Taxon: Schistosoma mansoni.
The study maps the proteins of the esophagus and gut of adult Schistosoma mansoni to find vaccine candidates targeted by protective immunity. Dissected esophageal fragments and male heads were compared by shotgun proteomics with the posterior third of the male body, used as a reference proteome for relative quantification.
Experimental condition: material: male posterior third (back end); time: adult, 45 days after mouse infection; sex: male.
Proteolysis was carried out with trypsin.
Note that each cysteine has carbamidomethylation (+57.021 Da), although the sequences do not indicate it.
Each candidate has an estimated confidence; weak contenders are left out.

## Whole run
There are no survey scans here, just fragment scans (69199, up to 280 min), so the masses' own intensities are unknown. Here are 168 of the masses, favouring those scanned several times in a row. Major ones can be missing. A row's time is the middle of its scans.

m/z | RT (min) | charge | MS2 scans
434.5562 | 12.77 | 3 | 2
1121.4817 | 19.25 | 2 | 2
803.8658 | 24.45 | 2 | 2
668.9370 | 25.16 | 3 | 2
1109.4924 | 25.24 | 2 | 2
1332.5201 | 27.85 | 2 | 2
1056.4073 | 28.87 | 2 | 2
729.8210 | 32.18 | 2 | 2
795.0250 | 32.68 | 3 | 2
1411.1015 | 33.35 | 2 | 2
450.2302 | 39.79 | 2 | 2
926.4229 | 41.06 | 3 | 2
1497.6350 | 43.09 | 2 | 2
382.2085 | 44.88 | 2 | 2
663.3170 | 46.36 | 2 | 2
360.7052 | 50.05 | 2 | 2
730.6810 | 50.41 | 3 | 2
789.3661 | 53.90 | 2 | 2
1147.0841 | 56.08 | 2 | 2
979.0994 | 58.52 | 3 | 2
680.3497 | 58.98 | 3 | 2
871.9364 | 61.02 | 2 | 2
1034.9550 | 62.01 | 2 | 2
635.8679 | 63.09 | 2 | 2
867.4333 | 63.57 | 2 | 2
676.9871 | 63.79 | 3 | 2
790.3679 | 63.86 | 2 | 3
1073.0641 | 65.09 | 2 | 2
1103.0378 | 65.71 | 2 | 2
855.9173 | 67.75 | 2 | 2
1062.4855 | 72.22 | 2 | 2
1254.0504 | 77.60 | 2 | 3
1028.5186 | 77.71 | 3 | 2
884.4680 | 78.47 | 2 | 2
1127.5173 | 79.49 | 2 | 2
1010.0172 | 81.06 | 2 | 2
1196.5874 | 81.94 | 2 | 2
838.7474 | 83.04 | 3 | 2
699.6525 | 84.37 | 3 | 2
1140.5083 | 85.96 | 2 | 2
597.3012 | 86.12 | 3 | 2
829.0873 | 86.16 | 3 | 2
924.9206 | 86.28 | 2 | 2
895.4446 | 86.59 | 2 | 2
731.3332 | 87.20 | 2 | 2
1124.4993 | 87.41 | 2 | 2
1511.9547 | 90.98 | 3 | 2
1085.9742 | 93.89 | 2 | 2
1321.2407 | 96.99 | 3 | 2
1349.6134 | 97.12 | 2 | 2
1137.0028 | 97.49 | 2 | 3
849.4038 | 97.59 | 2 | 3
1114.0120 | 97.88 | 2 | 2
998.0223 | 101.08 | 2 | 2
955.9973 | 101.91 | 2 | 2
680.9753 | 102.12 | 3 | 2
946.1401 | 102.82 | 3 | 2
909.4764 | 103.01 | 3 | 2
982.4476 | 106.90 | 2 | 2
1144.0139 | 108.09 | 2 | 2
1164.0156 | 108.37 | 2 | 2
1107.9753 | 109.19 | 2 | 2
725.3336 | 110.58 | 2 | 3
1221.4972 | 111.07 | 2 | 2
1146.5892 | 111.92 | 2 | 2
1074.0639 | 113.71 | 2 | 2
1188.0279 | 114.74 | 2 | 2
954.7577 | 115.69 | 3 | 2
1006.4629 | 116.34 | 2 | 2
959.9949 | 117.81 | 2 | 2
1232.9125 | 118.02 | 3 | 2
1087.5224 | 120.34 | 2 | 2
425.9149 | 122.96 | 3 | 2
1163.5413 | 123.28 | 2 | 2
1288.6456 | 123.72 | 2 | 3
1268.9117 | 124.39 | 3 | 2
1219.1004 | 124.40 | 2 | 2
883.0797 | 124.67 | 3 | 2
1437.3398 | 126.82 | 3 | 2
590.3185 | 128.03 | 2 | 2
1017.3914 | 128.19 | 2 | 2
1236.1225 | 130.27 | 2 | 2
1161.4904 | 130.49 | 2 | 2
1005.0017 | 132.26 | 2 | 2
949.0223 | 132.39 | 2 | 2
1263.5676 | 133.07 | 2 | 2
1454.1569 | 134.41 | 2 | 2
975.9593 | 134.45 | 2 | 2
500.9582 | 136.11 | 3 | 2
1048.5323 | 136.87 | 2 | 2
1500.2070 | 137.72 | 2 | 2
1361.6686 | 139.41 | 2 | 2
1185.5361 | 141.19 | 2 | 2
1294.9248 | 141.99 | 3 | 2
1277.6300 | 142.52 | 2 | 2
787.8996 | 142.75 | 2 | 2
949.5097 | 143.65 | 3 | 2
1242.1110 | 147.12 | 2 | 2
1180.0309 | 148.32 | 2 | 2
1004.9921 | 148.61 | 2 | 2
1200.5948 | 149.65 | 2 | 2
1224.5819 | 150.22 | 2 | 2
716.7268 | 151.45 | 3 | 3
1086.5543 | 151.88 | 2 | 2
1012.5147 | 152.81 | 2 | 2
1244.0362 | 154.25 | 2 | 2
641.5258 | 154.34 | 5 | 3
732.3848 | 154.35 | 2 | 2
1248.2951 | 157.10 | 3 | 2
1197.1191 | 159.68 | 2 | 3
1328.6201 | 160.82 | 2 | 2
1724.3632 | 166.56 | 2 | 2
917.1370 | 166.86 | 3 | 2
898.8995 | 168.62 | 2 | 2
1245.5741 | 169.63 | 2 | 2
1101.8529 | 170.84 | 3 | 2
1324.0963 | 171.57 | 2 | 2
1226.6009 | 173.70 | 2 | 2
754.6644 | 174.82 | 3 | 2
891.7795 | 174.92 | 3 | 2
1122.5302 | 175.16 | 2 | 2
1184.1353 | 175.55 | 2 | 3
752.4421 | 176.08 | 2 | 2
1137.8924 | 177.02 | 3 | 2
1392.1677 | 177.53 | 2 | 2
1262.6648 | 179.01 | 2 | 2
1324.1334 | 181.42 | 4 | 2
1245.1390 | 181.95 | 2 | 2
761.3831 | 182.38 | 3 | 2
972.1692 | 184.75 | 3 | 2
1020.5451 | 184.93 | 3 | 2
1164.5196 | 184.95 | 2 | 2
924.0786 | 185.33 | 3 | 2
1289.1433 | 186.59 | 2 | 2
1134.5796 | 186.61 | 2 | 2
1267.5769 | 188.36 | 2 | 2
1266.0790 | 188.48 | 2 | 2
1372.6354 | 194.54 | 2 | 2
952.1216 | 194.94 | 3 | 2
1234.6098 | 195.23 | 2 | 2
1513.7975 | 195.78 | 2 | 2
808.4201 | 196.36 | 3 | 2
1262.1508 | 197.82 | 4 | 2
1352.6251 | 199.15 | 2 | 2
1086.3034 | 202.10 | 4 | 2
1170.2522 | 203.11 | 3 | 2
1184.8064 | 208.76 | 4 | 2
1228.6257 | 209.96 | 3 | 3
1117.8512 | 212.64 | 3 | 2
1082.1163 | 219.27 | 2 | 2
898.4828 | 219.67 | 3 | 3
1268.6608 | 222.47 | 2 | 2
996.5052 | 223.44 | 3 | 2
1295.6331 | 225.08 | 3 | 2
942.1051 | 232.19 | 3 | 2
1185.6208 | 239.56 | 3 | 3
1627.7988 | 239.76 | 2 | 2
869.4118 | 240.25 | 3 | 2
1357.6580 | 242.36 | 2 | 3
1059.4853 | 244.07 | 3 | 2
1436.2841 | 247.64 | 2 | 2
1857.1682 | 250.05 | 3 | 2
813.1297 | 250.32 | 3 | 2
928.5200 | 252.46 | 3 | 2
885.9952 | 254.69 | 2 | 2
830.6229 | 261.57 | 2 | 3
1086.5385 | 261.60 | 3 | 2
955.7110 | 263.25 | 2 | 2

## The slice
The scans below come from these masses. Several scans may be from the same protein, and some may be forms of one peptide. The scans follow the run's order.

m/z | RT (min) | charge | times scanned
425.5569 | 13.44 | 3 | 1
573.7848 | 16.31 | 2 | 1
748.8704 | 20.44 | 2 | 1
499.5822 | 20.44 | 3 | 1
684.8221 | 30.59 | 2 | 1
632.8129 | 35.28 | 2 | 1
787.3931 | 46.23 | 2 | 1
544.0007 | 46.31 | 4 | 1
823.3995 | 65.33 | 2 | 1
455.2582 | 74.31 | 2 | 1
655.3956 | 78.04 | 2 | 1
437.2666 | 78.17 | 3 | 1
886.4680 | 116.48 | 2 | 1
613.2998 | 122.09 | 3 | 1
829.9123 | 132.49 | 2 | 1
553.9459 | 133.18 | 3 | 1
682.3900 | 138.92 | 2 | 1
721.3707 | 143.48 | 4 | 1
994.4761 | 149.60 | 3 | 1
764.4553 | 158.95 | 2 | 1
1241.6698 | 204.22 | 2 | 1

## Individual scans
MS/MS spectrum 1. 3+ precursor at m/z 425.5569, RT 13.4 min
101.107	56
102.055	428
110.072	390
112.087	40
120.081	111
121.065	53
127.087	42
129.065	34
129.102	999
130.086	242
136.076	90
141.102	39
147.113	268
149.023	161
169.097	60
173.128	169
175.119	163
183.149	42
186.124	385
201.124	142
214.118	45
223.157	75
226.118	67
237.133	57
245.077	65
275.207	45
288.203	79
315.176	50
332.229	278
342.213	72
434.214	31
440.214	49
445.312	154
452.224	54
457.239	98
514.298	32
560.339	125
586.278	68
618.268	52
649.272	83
Assigned peaks: {"101.107": "a(1)", "102.055": "immonium E", "129.102": "y(1)-H2O", "130.086": "y(1)-NH3", "147.113": "y(1)", "223.157": "y(4)(2+)", "226.118": "b(2)-NH3", "275.207": "y(2)", "332.229": "y(3)", "342.213": "b(3)", "440.214": "b(4)-NH3", "445.312": "y(4)", "457.239": "b(4)", "560.339": "y(5)", "586.278": "b(5)"}
Best match: KNVDEEDIGKK
Confidence in the match: high
Protein: Succinate dehydrogenase [ubiquinone] iron-sulfur subunit, mitochondrial (A0A5K4EI03)

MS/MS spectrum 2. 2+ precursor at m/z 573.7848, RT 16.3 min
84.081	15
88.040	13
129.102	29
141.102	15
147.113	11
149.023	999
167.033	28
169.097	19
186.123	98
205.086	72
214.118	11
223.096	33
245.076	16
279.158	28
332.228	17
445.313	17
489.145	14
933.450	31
Compared with scan 1, this peptide measures about 128.09 Da lighter. The peaks in common include that scan's y(1), y(3) and y(4). Shifted by that mass: scan 1's b(3) to 214.118 (b(2) here).
Assigned peaks: {"84.081": "immonium K-NH3", "88.040": "immonium D", "129.102": "y(1)-H2O", "147.113": "y(1)", "186.123": "a(2)", "214.118": "b(2)", "332.228": "y(3)", "445.313": "y(4)", "933.450": "y(8)"}
Best match: NVDEEDIGKK
Confidence in the match: fairly high
Protein: Succinate dehydrogenase [ubiquinone] iron-sulfur subunit, mitochondrial (A0A5K4EI03)

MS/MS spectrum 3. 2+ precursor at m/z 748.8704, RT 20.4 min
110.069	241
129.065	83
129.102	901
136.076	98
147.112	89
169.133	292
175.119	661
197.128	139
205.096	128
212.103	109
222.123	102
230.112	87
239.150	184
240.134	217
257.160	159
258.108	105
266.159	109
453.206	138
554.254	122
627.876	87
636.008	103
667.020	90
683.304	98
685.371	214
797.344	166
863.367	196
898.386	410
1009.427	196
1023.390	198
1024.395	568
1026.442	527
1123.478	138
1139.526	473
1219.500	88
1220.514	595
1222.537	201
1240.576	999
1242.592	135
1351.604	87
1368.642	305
Assigned peaks: {"136.076": "immonium Y", "175.119": "y(1)", "212.103": "int(QT-H2O)", "230.112": "int(QT)", "239.150": "b(2)-H2O", "240.134": "b(2)-NH3", "257.160": "b(2)", "453.206": "y(3)", "683.304": "y(5)", "797.344": "y(6)", "898.386": "y(7)", "1009.427": "y(8)-NH3", "1026.442": "y(8)", "1139.526": "y(9)", "1240.576": "y(10)", "1351.604": "y(11)-NH3", "1368.642": "y(11)"}
Best match: KQTLQTNTEYDR
Confidence in the match: high
Protein: Endoplasmic reticulum transmembrane protein (A0A3Q0KTV7)

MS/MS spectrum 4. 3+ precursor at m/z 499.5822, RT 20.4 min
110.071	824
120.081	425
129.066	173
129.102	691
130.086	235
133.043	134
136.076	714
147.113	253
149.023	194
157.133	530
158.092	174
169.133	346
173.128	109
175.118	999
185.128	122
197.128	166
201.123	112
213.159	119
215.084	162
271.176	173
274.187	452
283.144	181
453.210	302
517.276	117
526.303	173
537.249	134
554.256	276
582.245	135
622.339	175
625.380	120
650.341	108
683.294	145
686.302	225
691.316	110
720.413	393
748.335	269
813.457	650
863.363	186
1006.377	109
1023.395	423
The same neutral mass as scan 3, in a different charge state and at about the same time. Shared peaks include that scan's y(1), y(3) and y(5).
Assigned peaks: {"120.081": "b(2)-H2O(2+)", "136.076": "immonium Y", "158.092": "y(1)-NH3", "175.118": "y(1)", "453.210": "y(3)", "582.245": "y(4)", "683.294": "y(5)"}
Best match: KQTLQTNTEYDR
Confidence in the match: fairly high
Protein: Endoplasmic reticulum transmembrane protein (A0A3Q0KTV7)

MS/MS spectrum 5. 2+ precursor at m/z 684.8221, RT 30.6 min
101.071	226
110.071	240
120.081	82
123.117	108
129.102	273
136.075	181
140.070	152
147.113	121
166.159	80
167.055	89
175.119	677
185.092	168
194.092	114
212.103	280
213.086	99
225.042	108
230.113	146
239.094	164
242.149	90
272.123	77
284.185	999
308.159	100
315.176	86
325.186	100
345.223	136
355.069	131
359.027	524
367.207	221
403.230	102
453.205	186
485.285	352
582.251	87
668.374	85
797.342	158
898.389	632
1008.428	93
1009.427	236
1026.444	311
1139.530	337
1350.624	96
Compared with scan 4, this peptide measures about 128.10 Da lighter. The peaks in common include scan 4's y(1), y(3) and y(4).
Assigned peaks: {"101.071": "a(1)", "136.075": "immonium Y", "175.119": "y(1)", "212.103": "b(2)-H2O", "213.086": "b(2)-NH3", "230.113": "b(2)", "242.149": "int(LQ)", "325.186": "b(3)-H2O", "453.205": "y(3)", "582.251": "y(4)", "797.342": "y(6)", "898.389": "y(7)", "1008.428": "y(8)-H2O", "1009.427": "y(8)-NH3", "1026.444": "y(8)", "1139.530": "y(9)"}
Best match: QTLQTNTEYDR
Confidence in the match: high
Protein: Endoplasmic reticulum transmembrane protein (A0A3Q0KTV7)

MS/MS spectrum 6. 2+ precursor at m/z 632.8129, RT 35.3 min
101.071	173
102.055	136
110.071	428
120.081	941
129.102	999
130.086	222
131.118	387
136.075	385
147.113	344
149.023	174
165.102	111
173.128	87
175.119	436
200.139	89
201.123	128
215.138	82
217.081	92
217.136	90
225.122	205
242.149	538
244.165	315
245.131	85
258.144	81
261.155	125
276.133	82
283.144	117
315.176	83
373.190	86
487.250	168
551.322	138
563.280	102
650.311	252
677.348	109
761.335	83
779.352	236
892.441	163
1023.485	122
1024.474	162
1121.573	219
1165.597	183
Assigned peaks: {"101.071": "immonium Q", "102.055": "immonium E", "129.102": "y(1)-H2O", "130.086": "y(1)-NH3", "147.113": "y(1)", "225.122": "b(2)-NH3", "242.149": "b(2)", "261.155": "y(2)", "373.190": "b(3)", "563.280": "y(6)", "650.311": "y(7)", "761.335": "y(8)-H2O", "779.352": "y(8)", "892.441": "y(9)", "1023.485": "y(10)"}
Best match: LQMLESGGSTNK
Confidence in the match: high
Protein: Endoplasmic reticulum transmembrane protein (A0A3Q0KTV7)

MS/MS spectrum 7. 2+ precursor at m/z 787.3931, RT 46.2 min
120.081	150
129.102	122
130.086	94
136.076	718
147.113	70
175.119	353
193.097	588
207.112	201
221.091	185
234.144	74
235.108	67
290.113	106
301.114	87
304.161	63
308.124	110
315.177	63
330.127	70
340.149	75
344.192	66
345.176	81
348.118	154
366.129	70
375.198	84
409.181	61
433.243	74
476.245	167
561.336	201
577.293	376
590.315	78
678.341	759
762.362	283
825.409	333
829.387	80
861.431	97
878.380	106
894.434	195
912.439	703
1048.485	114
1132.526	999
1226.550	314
Assigned peaks: {"175.119": "y(1)", "304.161": "y(2)", "878.380": "y(8)", "1048.485": "y(10)"}
Best match: LVQNAGLSGTEAEER
Confidence in the match: fairly high
Protein: tRNA(His) guanylyltransferase (A0A5K4FAI5)

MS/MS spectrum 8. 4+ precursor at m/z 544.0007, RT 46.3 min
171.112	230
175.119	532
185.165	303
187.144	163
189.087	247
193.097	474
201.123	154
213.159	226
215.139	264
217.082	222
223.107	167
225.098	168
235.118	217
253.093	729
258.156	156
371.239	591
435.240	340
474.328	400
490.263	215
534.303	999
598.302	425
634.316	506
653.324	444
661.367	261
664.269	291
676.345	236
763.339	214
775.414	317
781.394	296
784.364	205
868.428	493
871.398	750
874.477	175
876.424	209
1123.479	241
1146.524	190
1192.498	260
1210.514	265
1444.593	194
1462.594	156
Assigned peaks: {"175.119": "y(1)", "225.098": "a(2)", "253.093": "b(2)", "258.156": "y(2)-CH4SO", "371.239": "y(3)-CH4SO", "435.240": "y(3)", "534.303": "y(4)-CH4SO", "598.302": "y(4)", "781.394": "y(6)-NH3", "1444.593": "b(12)-H2O", "1462.594": "b(12)"}
Best match: DHPHEM[Oxidation]RPETESLYLM[Oxidation]R
Confidence in the match: fairly high
Protein: Endoplasmic reticulum transmembrane protein (A0A3Q0KTV7)

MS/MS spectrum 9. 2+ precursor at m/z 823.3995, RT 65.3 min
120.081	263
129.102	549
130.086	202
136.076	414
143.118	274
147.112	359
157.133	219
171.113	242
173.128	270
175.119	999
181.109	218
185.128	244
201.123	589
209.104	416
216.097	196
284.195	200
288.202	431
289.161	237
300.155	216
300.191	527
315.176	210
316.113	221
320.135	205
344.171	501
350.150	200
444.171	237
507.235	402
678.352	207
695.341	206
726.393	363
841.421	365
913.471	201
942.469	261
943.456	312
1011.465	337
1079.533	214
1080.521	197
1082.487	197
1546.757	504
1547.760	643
Assigned peaks: {"129.102": "y(1)-H2O", "130.086": "y(1)-NH3", "136.076": "immonium Y", "147.112": "y(1)", "181.109": "a(2)", "209.104": "b(2)", "320.135": "b(3)-H2O", "678.352": "b(7)"}
Best match: HAEGALVVYDVGCQK
Confidence in the match: low
Alternative assignments: LADEEDQAANLTEVK (very low)
Different peptides fit this precursor.
Protein: Rab, putative (A0A3Q0KSM1), if the peptide is right

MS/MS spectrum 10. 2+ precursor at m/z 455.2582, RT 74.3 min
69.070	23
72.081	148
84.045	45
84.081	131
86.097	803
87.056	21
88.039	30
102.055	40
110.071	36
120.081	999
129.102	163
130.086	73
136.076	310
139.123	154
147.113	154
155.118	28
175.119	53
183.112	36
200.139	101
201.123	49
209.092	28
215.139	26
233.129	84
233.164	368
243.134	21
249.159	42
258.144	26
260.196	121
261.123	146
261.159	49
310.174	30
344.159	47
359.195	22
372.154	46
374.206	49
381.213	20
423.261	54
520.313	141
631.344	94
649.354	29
Assigned peaks: {"84.045": "immonium E-H2O", "84.081": "immonium K-NH3", "86.097": "immonium L/I", "102.055": "immonium E", "120.081": "immonium F", "129.102": "y(1)-H2O", "130.086": "y(1)-NH3", "136.076": "immonium Y", "147.113": "y(1)", "215.139": "int(IE-CO)", "233.129": "int(PY-CO)", "233.164": "a(2)", "243.134": "int(IE)", "260.196": "y(2)", "261.123": "int(PY)", "261.159": "b(2)", "374.206": "int(PYL)", "423.261": "y(3)", "520.313": "y(4)", "631.344": "y(5)-H2O", "649.354": "y(5)"}
Best match: FIEPYLK
Confidence in the match: high
Protein: Succinate dehydrogenase [ubiquinone] iron-sulfur subunit, mitochondrial (A0A5K4EI03)

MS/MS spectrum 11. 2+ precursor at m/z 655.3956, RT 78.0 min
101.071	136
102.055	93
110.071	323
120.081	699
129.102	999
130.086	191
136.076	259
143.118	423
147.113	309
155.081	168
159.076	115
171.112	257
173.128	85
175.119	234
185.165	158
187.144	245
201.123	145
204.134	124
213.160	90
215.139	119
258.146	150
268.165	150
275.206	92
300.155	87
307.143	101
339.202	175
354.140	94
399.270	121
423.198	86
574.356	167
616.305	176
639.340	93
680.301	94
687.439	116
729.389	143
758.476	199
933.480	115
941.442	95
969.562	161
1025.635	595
Assigned peaks: {"102.055": "immonium E", "129.102": "y(1)-H2O", "130.086": "y(1)-NH3", "143.118": "a(2)", "147.113": "y(1)", "171.112": "b(2)", "268.165": "int(PGL)", "275.206": "y(2)", "300.155": "int(IGE)", "339.202": "int(PGLA)", "574.356": "y(5)", "687.439": "y(6)", "758.476": "y(7)", "1025.635": "y(10)"}
Best match: GLNPGLAIGEIKK
Confidence in the match: high
Protein: Succinate dehydrogenase [ubiquinone] iron-sulfur subunit, mitochondrial (A0A5K4EI03)

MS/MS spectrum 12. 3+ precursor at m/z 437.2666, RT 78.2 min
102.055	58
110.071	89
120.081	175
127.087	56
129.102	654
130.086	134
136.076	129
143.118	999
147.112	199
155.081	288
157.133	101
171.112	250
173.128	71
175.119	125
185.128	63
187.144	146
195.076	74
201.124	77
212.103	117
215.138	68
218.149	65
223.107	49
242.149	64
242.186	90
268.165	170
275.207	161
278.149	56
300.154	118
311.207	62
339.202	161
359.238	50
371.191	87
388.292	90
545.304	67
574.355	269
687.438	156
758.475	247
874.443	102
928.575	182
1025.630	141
Same neutral mass as scan 11, in a different charge state and at about the same time. The peaks in common include scan 11's b(2), y(1), y(2), y(5), y(6), y(7) and y(10).
Assigned peaks: {"102.055": "immonium E", "127.087": "int(PG-CO)", "129.102": "y(1)-H2O", "130.086": "y(1)-NH3", "143.118": "a(2)", "147.112": "y(1)", "155.081": "int(PG)", "157.133": "int(LA-CO)", "171.112": "b(2)", "185.128": "int(LA)", "212.103": "int(NP)", "242.149": "int(GLA)", "242.186": "int(IK)", "268.165": "int(PGL)", "275.207": "y(2)", "300.154": "int(IGE)", "339.202": "int(PGLA)", "371.191": "int(AIGE)", "388.292": "y(3)", "574.355": "y(5)", "687.438": "y(6)", "758.475": "y(7)", "928.575": "y(9)", "1025.630": "y(10)"}
Best match: GLNPGLAIGEIKK
Confidence in the match: high
Protein: Succinate dehydrogenase [ubiquinone] iron-sulfur subunit, mitochondrial (A0A5K4EI03)

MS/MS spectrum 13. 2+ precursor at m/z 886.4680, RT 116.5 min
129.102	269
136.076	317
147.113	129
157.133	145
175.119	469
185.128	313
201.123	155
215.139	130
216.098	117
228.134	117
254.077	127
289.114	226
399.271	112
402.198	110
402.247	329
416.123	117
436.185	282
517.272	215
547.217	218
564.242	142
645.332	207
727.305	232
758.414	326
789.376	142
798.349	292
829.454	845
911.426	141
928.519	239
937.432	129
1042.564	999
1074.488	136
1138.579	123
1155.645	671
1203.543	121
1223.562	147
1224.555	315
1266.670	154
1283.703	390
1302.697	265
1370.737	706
Assigned peaks: {"175.119": "y(1)", "201.123": "int(LS)", "216.098": "int(SQ)", "228.134": "int(NL)", "289.114": "b(3)", "402.198": "b(4)", "402.247": "y(3)", "517.272": "y(4)", "645.332": "y(5)", "758.414": "y(6)", "829.454": "y(7)", "928.519": "y(8)", "1042.564": "y(9)", "1155.645": "y(10)", "1266.670": "y(11)-NH3", "1283.703": "y(11)", "1370.737": "y(12)"}
Best match: SSNLSQLNVALQDVQR
Confidence in the match: high
Protein: Vesicle-trafficking protein SEC22b (A0A3Q0KEG2)
Likely co-fragmented peptide: IALTTAEYLAYQCEK (2+, m/z 887.44): y(1) 147.113, b(2) 185.128, y(3) 436.185, y(4) 564.242, y(5) 727.305, y(6) 798.349, y(7) 911.426, y(8) 1074.488

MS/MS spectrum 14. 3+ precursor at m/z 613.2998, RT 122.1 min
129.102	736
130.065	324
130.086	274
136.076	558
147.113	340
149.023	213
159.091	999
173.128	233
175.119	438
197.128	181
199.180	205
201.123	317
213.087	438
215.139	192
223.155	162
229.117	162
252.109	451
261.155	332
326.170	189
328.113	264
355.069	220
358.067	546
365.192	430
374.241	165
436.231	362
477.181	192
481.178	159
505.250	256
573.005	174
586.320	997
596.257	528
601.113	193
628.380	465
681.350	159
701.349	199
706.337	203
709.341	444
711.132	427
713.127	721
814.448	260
Assigned peaks: {"129.102": "y(1)-H2O", "130.086": "y(1)-NH3", "147.113": "y(1)", "159.091": "immonium W", "252.109": "b(2)", "261.155": "y(2)", "326.170": "int(IDP)", "328.113": "int(DPD)", "365.192": "b(3)", "374.241": "y(3)", "436.231": "b(4)", "586.320": "y(5)", "596.257": "b(5)", "681.350": "a(6)", "701.349": "y(6)", "709.341": "b(6)"}
Best match: NHLACIWEIDPDINK
Confidence in the match: high
Protein: Succinate dehydrogenase [ubiquinone] iron-sulfur subunit, mitochondrial (A0A5K4EI03)

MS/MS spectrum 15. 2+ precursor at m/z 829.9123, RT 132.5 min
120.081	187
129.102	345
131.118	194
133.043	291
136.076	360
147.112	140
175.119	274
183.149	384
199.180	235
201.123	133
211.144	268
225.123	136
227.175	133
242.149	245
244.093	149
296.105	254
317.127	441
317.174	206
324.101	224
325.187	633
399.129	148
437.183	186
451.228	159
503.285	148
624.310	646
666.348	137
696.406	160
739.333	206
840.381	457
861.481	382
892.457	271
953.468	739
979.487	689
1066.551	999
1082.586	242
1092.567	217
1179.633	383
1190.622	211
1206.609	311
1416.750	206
Assigned peaks: {"120.081": "immonium F", "129.102": "a(2)", "133.043": "immonium C(cam)", "136.076": "immonium Y", "175.119": "y(1)", "199.180": "int(II-CO)", "227.175": "int(II)", "296.105": "int(CY-CO)", "317.127": "b(3)", "324.101": "int(CY)", "437.183": "int(CYI)", "624.310": "y(5)", "739.333": "y(6)", "840.381": "y(7)", "953.468": "y(8)", "1066.551": "y(9)", "1179.633": "y(10)"}
Best match: GVCYIILTDSQFSR
Confidence in the match: high
Protein: Vesicle-trafficking protein SEC22b (A0A3Q0KEG2)
Likely co-fragmented peptide: IQPLNISGFNADQLK (2+, m/z 829.45): y(1) 147.112, b(2) 242.149, y(4) 503.285, y(8) 892.457, y(9) 979.487, y(10) 1092.567, y(11) 1206.609, y(13) 1416.750

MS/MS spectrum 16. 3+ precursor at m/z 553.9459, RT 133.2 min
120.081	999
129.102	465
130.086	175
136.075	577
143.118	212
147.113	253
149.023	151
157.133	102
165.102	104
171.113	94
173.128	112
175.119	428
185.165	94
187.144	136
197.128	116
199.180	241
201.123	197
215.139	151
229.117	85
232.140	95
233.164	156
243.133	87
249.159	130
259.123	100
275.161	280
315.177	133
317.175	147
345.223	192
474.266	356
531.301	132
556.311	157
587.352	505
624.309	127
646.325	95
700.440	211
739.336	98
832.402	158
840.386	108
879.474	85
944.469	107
Assigned peaks: {"120.081": "immonium F", "129.102": "a(2)", "136.075": "immonium Y", "175.119": "y(1)", "624.309": "y(5)", "739.336": "y(6)", "840.386": "y(7)"}
Best match: GVCYIILTDSQFSR as its M+1 isotope
Confidence in the match: medium
Protein: Vesicle-trafficking protein SEC22b (A0A3Q0KEG2), if the peptide is right

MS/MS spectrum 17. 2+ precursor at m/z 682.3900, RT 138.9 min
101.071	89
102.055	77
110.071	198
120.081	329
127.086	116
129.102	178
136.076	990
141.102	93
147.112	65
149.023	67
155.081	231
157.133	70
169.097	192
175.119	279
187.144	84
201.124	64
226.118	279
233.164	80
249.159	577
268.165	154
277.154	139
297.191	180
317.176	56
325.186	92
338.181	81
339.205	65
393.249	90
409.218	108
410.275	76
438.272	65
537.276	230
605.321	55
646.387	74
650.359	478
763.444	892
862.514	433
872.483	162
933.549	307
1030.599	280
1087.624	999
Assigned peaks: {"101.071": "immonium Q", "127.086": "int(GP-CO)", "136.076": "immonium Y", "141.102": "int(PA-CO)", "155.081": "int(GP)", "169.097": "int(PA)", "175.119": "y(1)", "226.118": "int(GPA)", "249.159": "a(2)", "268.165": "int(LGP)", "277.154": "b(2)", "325.186": "int(GPAV)", "338.181": "y(2)", "339.205": "int(LGPA)", "409.218": "y(3)", "537.276": "y(4)", "650.359": "y(5)", "763.444": "y(6)", "862.514": "y(7)", "933.549": "y(8)", "1030.599": "y(9)", "1087.624": "y(10)"}
Best match: YLGPAVLLQAYR
Confidence in the match: high
Protein: Succinate dehydrogenase [ubiquinone] iron-sulfur subunit, mitochondrial (A0A5K4EI03)

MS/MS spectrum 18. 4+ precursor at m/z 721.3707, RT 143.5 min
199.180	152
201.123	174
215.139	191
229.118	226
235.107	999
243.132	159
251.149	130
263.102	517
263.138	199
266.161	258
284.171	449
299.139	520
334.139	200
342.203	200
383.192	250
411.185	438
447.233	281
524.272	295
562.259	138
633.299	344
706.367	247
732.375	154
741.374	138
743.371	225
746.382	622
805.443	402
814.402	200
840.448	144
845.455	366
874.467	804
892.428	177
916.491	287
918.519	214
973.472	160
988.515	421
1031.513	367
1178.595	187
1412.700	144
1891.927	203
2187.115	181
Assigned peaks: {"266.161": "y(2)-H2O", "284.171": "y(2)", "299.139": "a(2)", "2187.115": "y(18)"}
Best match: YYQQIQTVSRPYAFLDFDHIIHK
Confidence in the match: low
Protein: Vesicle-trafficking protein SEC22b (A0A3Q0KEG2), if the peptide is right
Likely co-fragmented peptide: DFFDAVIADYHK (2+, m/z 720.85): b(2) 263.102, y(3) 447.233, y(4) 562.259, y(5) 633.299, y(6) 746.382, y(7) 845.455, y(8) 916.491, y(9) 1031.513

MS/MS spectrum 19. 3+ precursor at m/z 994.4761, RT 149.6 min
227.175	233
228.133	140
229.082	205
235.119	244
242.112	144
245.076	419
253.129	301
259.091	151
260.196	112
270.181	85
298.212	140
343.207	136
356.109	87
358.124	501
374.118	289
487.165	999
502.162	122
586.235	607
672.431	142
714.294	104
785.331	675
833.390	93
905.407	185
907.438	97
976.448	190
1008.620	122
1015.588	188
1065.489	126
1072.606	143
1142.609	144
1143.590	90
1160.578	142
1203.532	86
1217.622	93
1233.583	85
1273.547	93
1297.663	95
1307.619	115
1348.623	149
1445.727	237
Assigned peaks: {"260.196": "y(2)", "672.431": "y(6)", "1015.588": "y(9)", "1072.606": "y(10)", "1203.532": "b(21)-NH3(2+)"}
Best match: GEKPTM[Oxidation]QNYQVDLNDCGPM[Oxidation]VLDALIK
Confidence in the match: low
Protein: Succinate dehydrogenase [ubiquinone] iron-sulfur subunit, mitochondrial (A0A5K4EI03), if the peptide is right

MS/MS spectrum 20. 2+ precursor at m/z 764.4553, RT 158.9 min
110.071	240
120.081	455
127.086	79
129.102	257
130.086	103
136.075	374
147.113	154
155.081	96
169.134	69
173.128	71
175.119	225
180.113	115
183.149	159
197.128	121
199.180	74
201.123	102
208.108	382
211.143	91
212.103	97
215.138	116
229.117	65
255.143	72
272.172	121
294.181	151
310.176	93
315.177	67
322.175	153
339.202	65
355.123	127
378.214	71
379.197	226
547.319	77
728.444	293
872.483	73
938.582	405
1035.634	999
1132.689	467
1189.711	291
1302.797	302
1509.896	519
Assigned peaks: {"120.081": "immonium F", "127.086": "int(GP-CO)", "155.081": "int(GP)", "169.134": "int(PV-CO)", "175.119": "y(1)", "183.149": "int(PL-CO)", "197.128": "int(PV)", "208.108": "b(2)-H2O", "211.143": "int(PL)", "255.143": "y(2)-NH3", "272.172": "y(2)", "322.175": "b(3)-NH3", "339.202": "b(3)", "378.214": "b(4)-H2O", "379.197": "b(4)-NH3", "728.444": "y(6)", "938.582": "y(8)", "1035.634": "y(9)", "1132.689": "y(10)", "1189.711": "y(11)", "1302.797": "y(12)"}
Best match: QPLGPPPLPVFLPR
Confidence in the match: high
Protein: Ragulator complex protein LAMTOR1 (A0A5K4EXE4)

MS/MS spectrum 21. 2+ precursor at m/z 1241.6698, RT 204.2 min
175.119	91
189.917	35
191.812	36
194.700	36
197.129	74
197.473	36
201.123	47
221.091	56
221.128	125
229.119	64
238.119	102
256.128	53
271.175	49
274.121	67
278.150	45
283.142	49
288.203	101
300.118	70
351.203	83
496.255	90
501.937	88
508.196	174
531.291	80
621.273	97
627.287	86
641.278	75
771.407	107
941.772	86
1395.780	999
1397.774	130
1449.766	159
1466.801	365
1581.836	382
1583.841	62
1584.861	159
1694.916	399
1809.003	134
Assigned peaks: {"175.119": "y(1)", "201.123": "int(SI)", "221.128": "a(2)", "229.119": "int(ID)", "238.119": "int(PAS-H2O)", "256.128": "int(PAS)", "271.175": "y(2)-NH3", "278.150": "a(3)", "288.203": "y(2)", "531.291": "y(4)", "1395.780": "y(12)", "1449.766": "y(13)-NH3", "1466.801": "y(13)", "1581.836": "y(14)", "1694.916": "y(15)"}
Best match: TFGNPASIIDAPLVEIAEINEIR
Confidence in the match: fairly high
Protein: Ragulator complex protein LAMTOR1 (A0A5K4EXE4)

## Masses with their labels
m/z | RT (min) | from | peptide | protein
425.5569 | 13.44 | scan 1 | KNVDEEDIGKK | Succinate dehydrogenase [ubiquinone] iron-sulfur subunit, mitochondrial (A0A5K4EI03)
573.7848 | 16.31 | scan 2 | NVDEEDIGKK | Succinate dehydrogenase [ubiquinone] iron-sulfur subunit, mitochondrial (A0A5K4EI03)
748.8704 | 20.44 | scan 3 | KQTLQTNTEYDR | Endoplasmic reticulum transmembrane protein (A0A3Q0KTV7)
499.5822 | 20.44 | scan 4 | KQTLQTNTEYDR | Endoplasmic reticulum transmembrane protein (A0A3Q0KTV7)
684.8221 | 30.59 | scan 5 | QTLQTNTEYDR | Endoplasmic reticulum transmembrane protein (A0A3Q0KTV7)
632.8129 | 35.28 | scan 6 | LQMLESGGSTNK | Endoplasmic reticulum transmembrane protein (A0A3Q0KTV7)
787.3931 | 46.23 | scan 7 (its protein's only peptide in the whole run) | LVQNAGLSGTEAEER | tRNA(His) guanylyltransferase (A0A5K4FAI5) (rests on one peptide)
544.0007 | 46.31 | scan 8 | DHPHEM[Oxidation]RPETESLYLM[Oxidation]R | Endoplasmic reticulum transmembrane protein (A0A3Q0KTV7)
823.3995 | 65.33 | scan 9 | HAEGALVVYDVGCQK (uncertain) | Rab, putative (A0A3Q0KSM1), if the peptide is right
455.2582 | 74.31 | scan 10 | FIEPYLK | Succinate dehydrogenase [ubiquinone] iron-sulfur subunit, mitochondrial (A0A5K4EI03)
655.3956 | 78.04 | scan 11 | GLNPGLAIGEIKK | Succinate dehydrogenase [ubiquinone] iron-sulfur subunit, mitochondrial (A0A5K4EI03)
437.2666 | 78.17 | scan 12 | GLNPGLAIGEIKK | Succinate dehydrogenase [ubiquinone] iron-sulfur subunit, mitochondrial (A0A5K4EI03)
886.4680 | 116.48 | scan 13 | SSNLSQLNVALQDVQR | Vesicle-trafficking protein SEC22b (A0A3Q0KEG2)
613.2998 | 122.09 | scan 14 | NHLACIWEIDPDINK | Succinate dehydrogenase [ubiquinone] iron-sulfur subunit, mitochondrial (A0A5K4EI03)
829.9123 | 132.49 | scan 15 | GVCYIILTDSQFSR | Vesicle-trafficking protein SEC22b (A0A3Q0KEG2)
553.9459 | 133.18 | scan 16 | GVCYIILTDSQFSR as its M+1 isotope (uncertain) | Vesicle-trafficking protein SEC22b (A0A3Q0KEG2), if the peptide is right
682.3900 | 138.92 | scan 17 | YLGPAVLLQAYR | Succinate dehydrogenase [ubiquinone] iron-sulfur subunit, mitochondrial (A0A5K4EI03)
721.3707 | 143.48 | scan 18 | YYQQIQTVSRPYAFLDFDHIIHK (uncertain) | Vesicle-trafficking protein SEC22b (A0A3Q0KEG2), if the peptide is right
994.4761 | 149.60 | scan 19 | GEKPTM[Oxidation]QNYQVDLNDCGPM[Oxidation]VLDALIK (uncertain) | Succinate dehydrogenase [ubiquinone] iron-sulfur subunit, mitochondrial (A0A5K4EI03), if the peptide is right
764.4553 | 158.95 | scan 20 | QPLGPPPLPVFLPR | Ragulator complex protein LAMTOR1 (A0A5K4EXE4)
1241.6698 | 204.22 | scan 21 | TFGNPASIIDAPLVEIAEINEIR | Ragulator complex protein LAMTOR1 (A0A5K4EXE4)

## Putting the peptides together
- Scans 1, 2, 10, 11, 12, 14 and 17: 6 peptides of Succinate dehydrogenase [ubiquinone] iron-sulfur subunit, mitochondrial (A0A5K4EI03). These scans cover residues 71-85, 114-120, 122-132, 170-181 and 220-232 of its 250 residues. Scan 19 may belong here too.
- Scans 3, 4, 5, 6 and 8: 4 peptides of Endoplasmic reticulum transmembrane protein (A0A3Q0KTV7). These scans cover residues 80-96, 203-214 and 226-237 of its 240 residues.
- Scans 13 and 15: 2 peptides of Vesicle-trafficking protein SEC22b (A0A3Q0KEG2). These scans cover residues 68-81 and 131-146 of its 214 residues. Scans 16 and 18 may belong here too.
- Scans 20 and 21: 2 peptides of Ragulator complex protein LAMTOR1 (A0A5K4EXE4). These scans cover residues 102-138 of its 166 residues.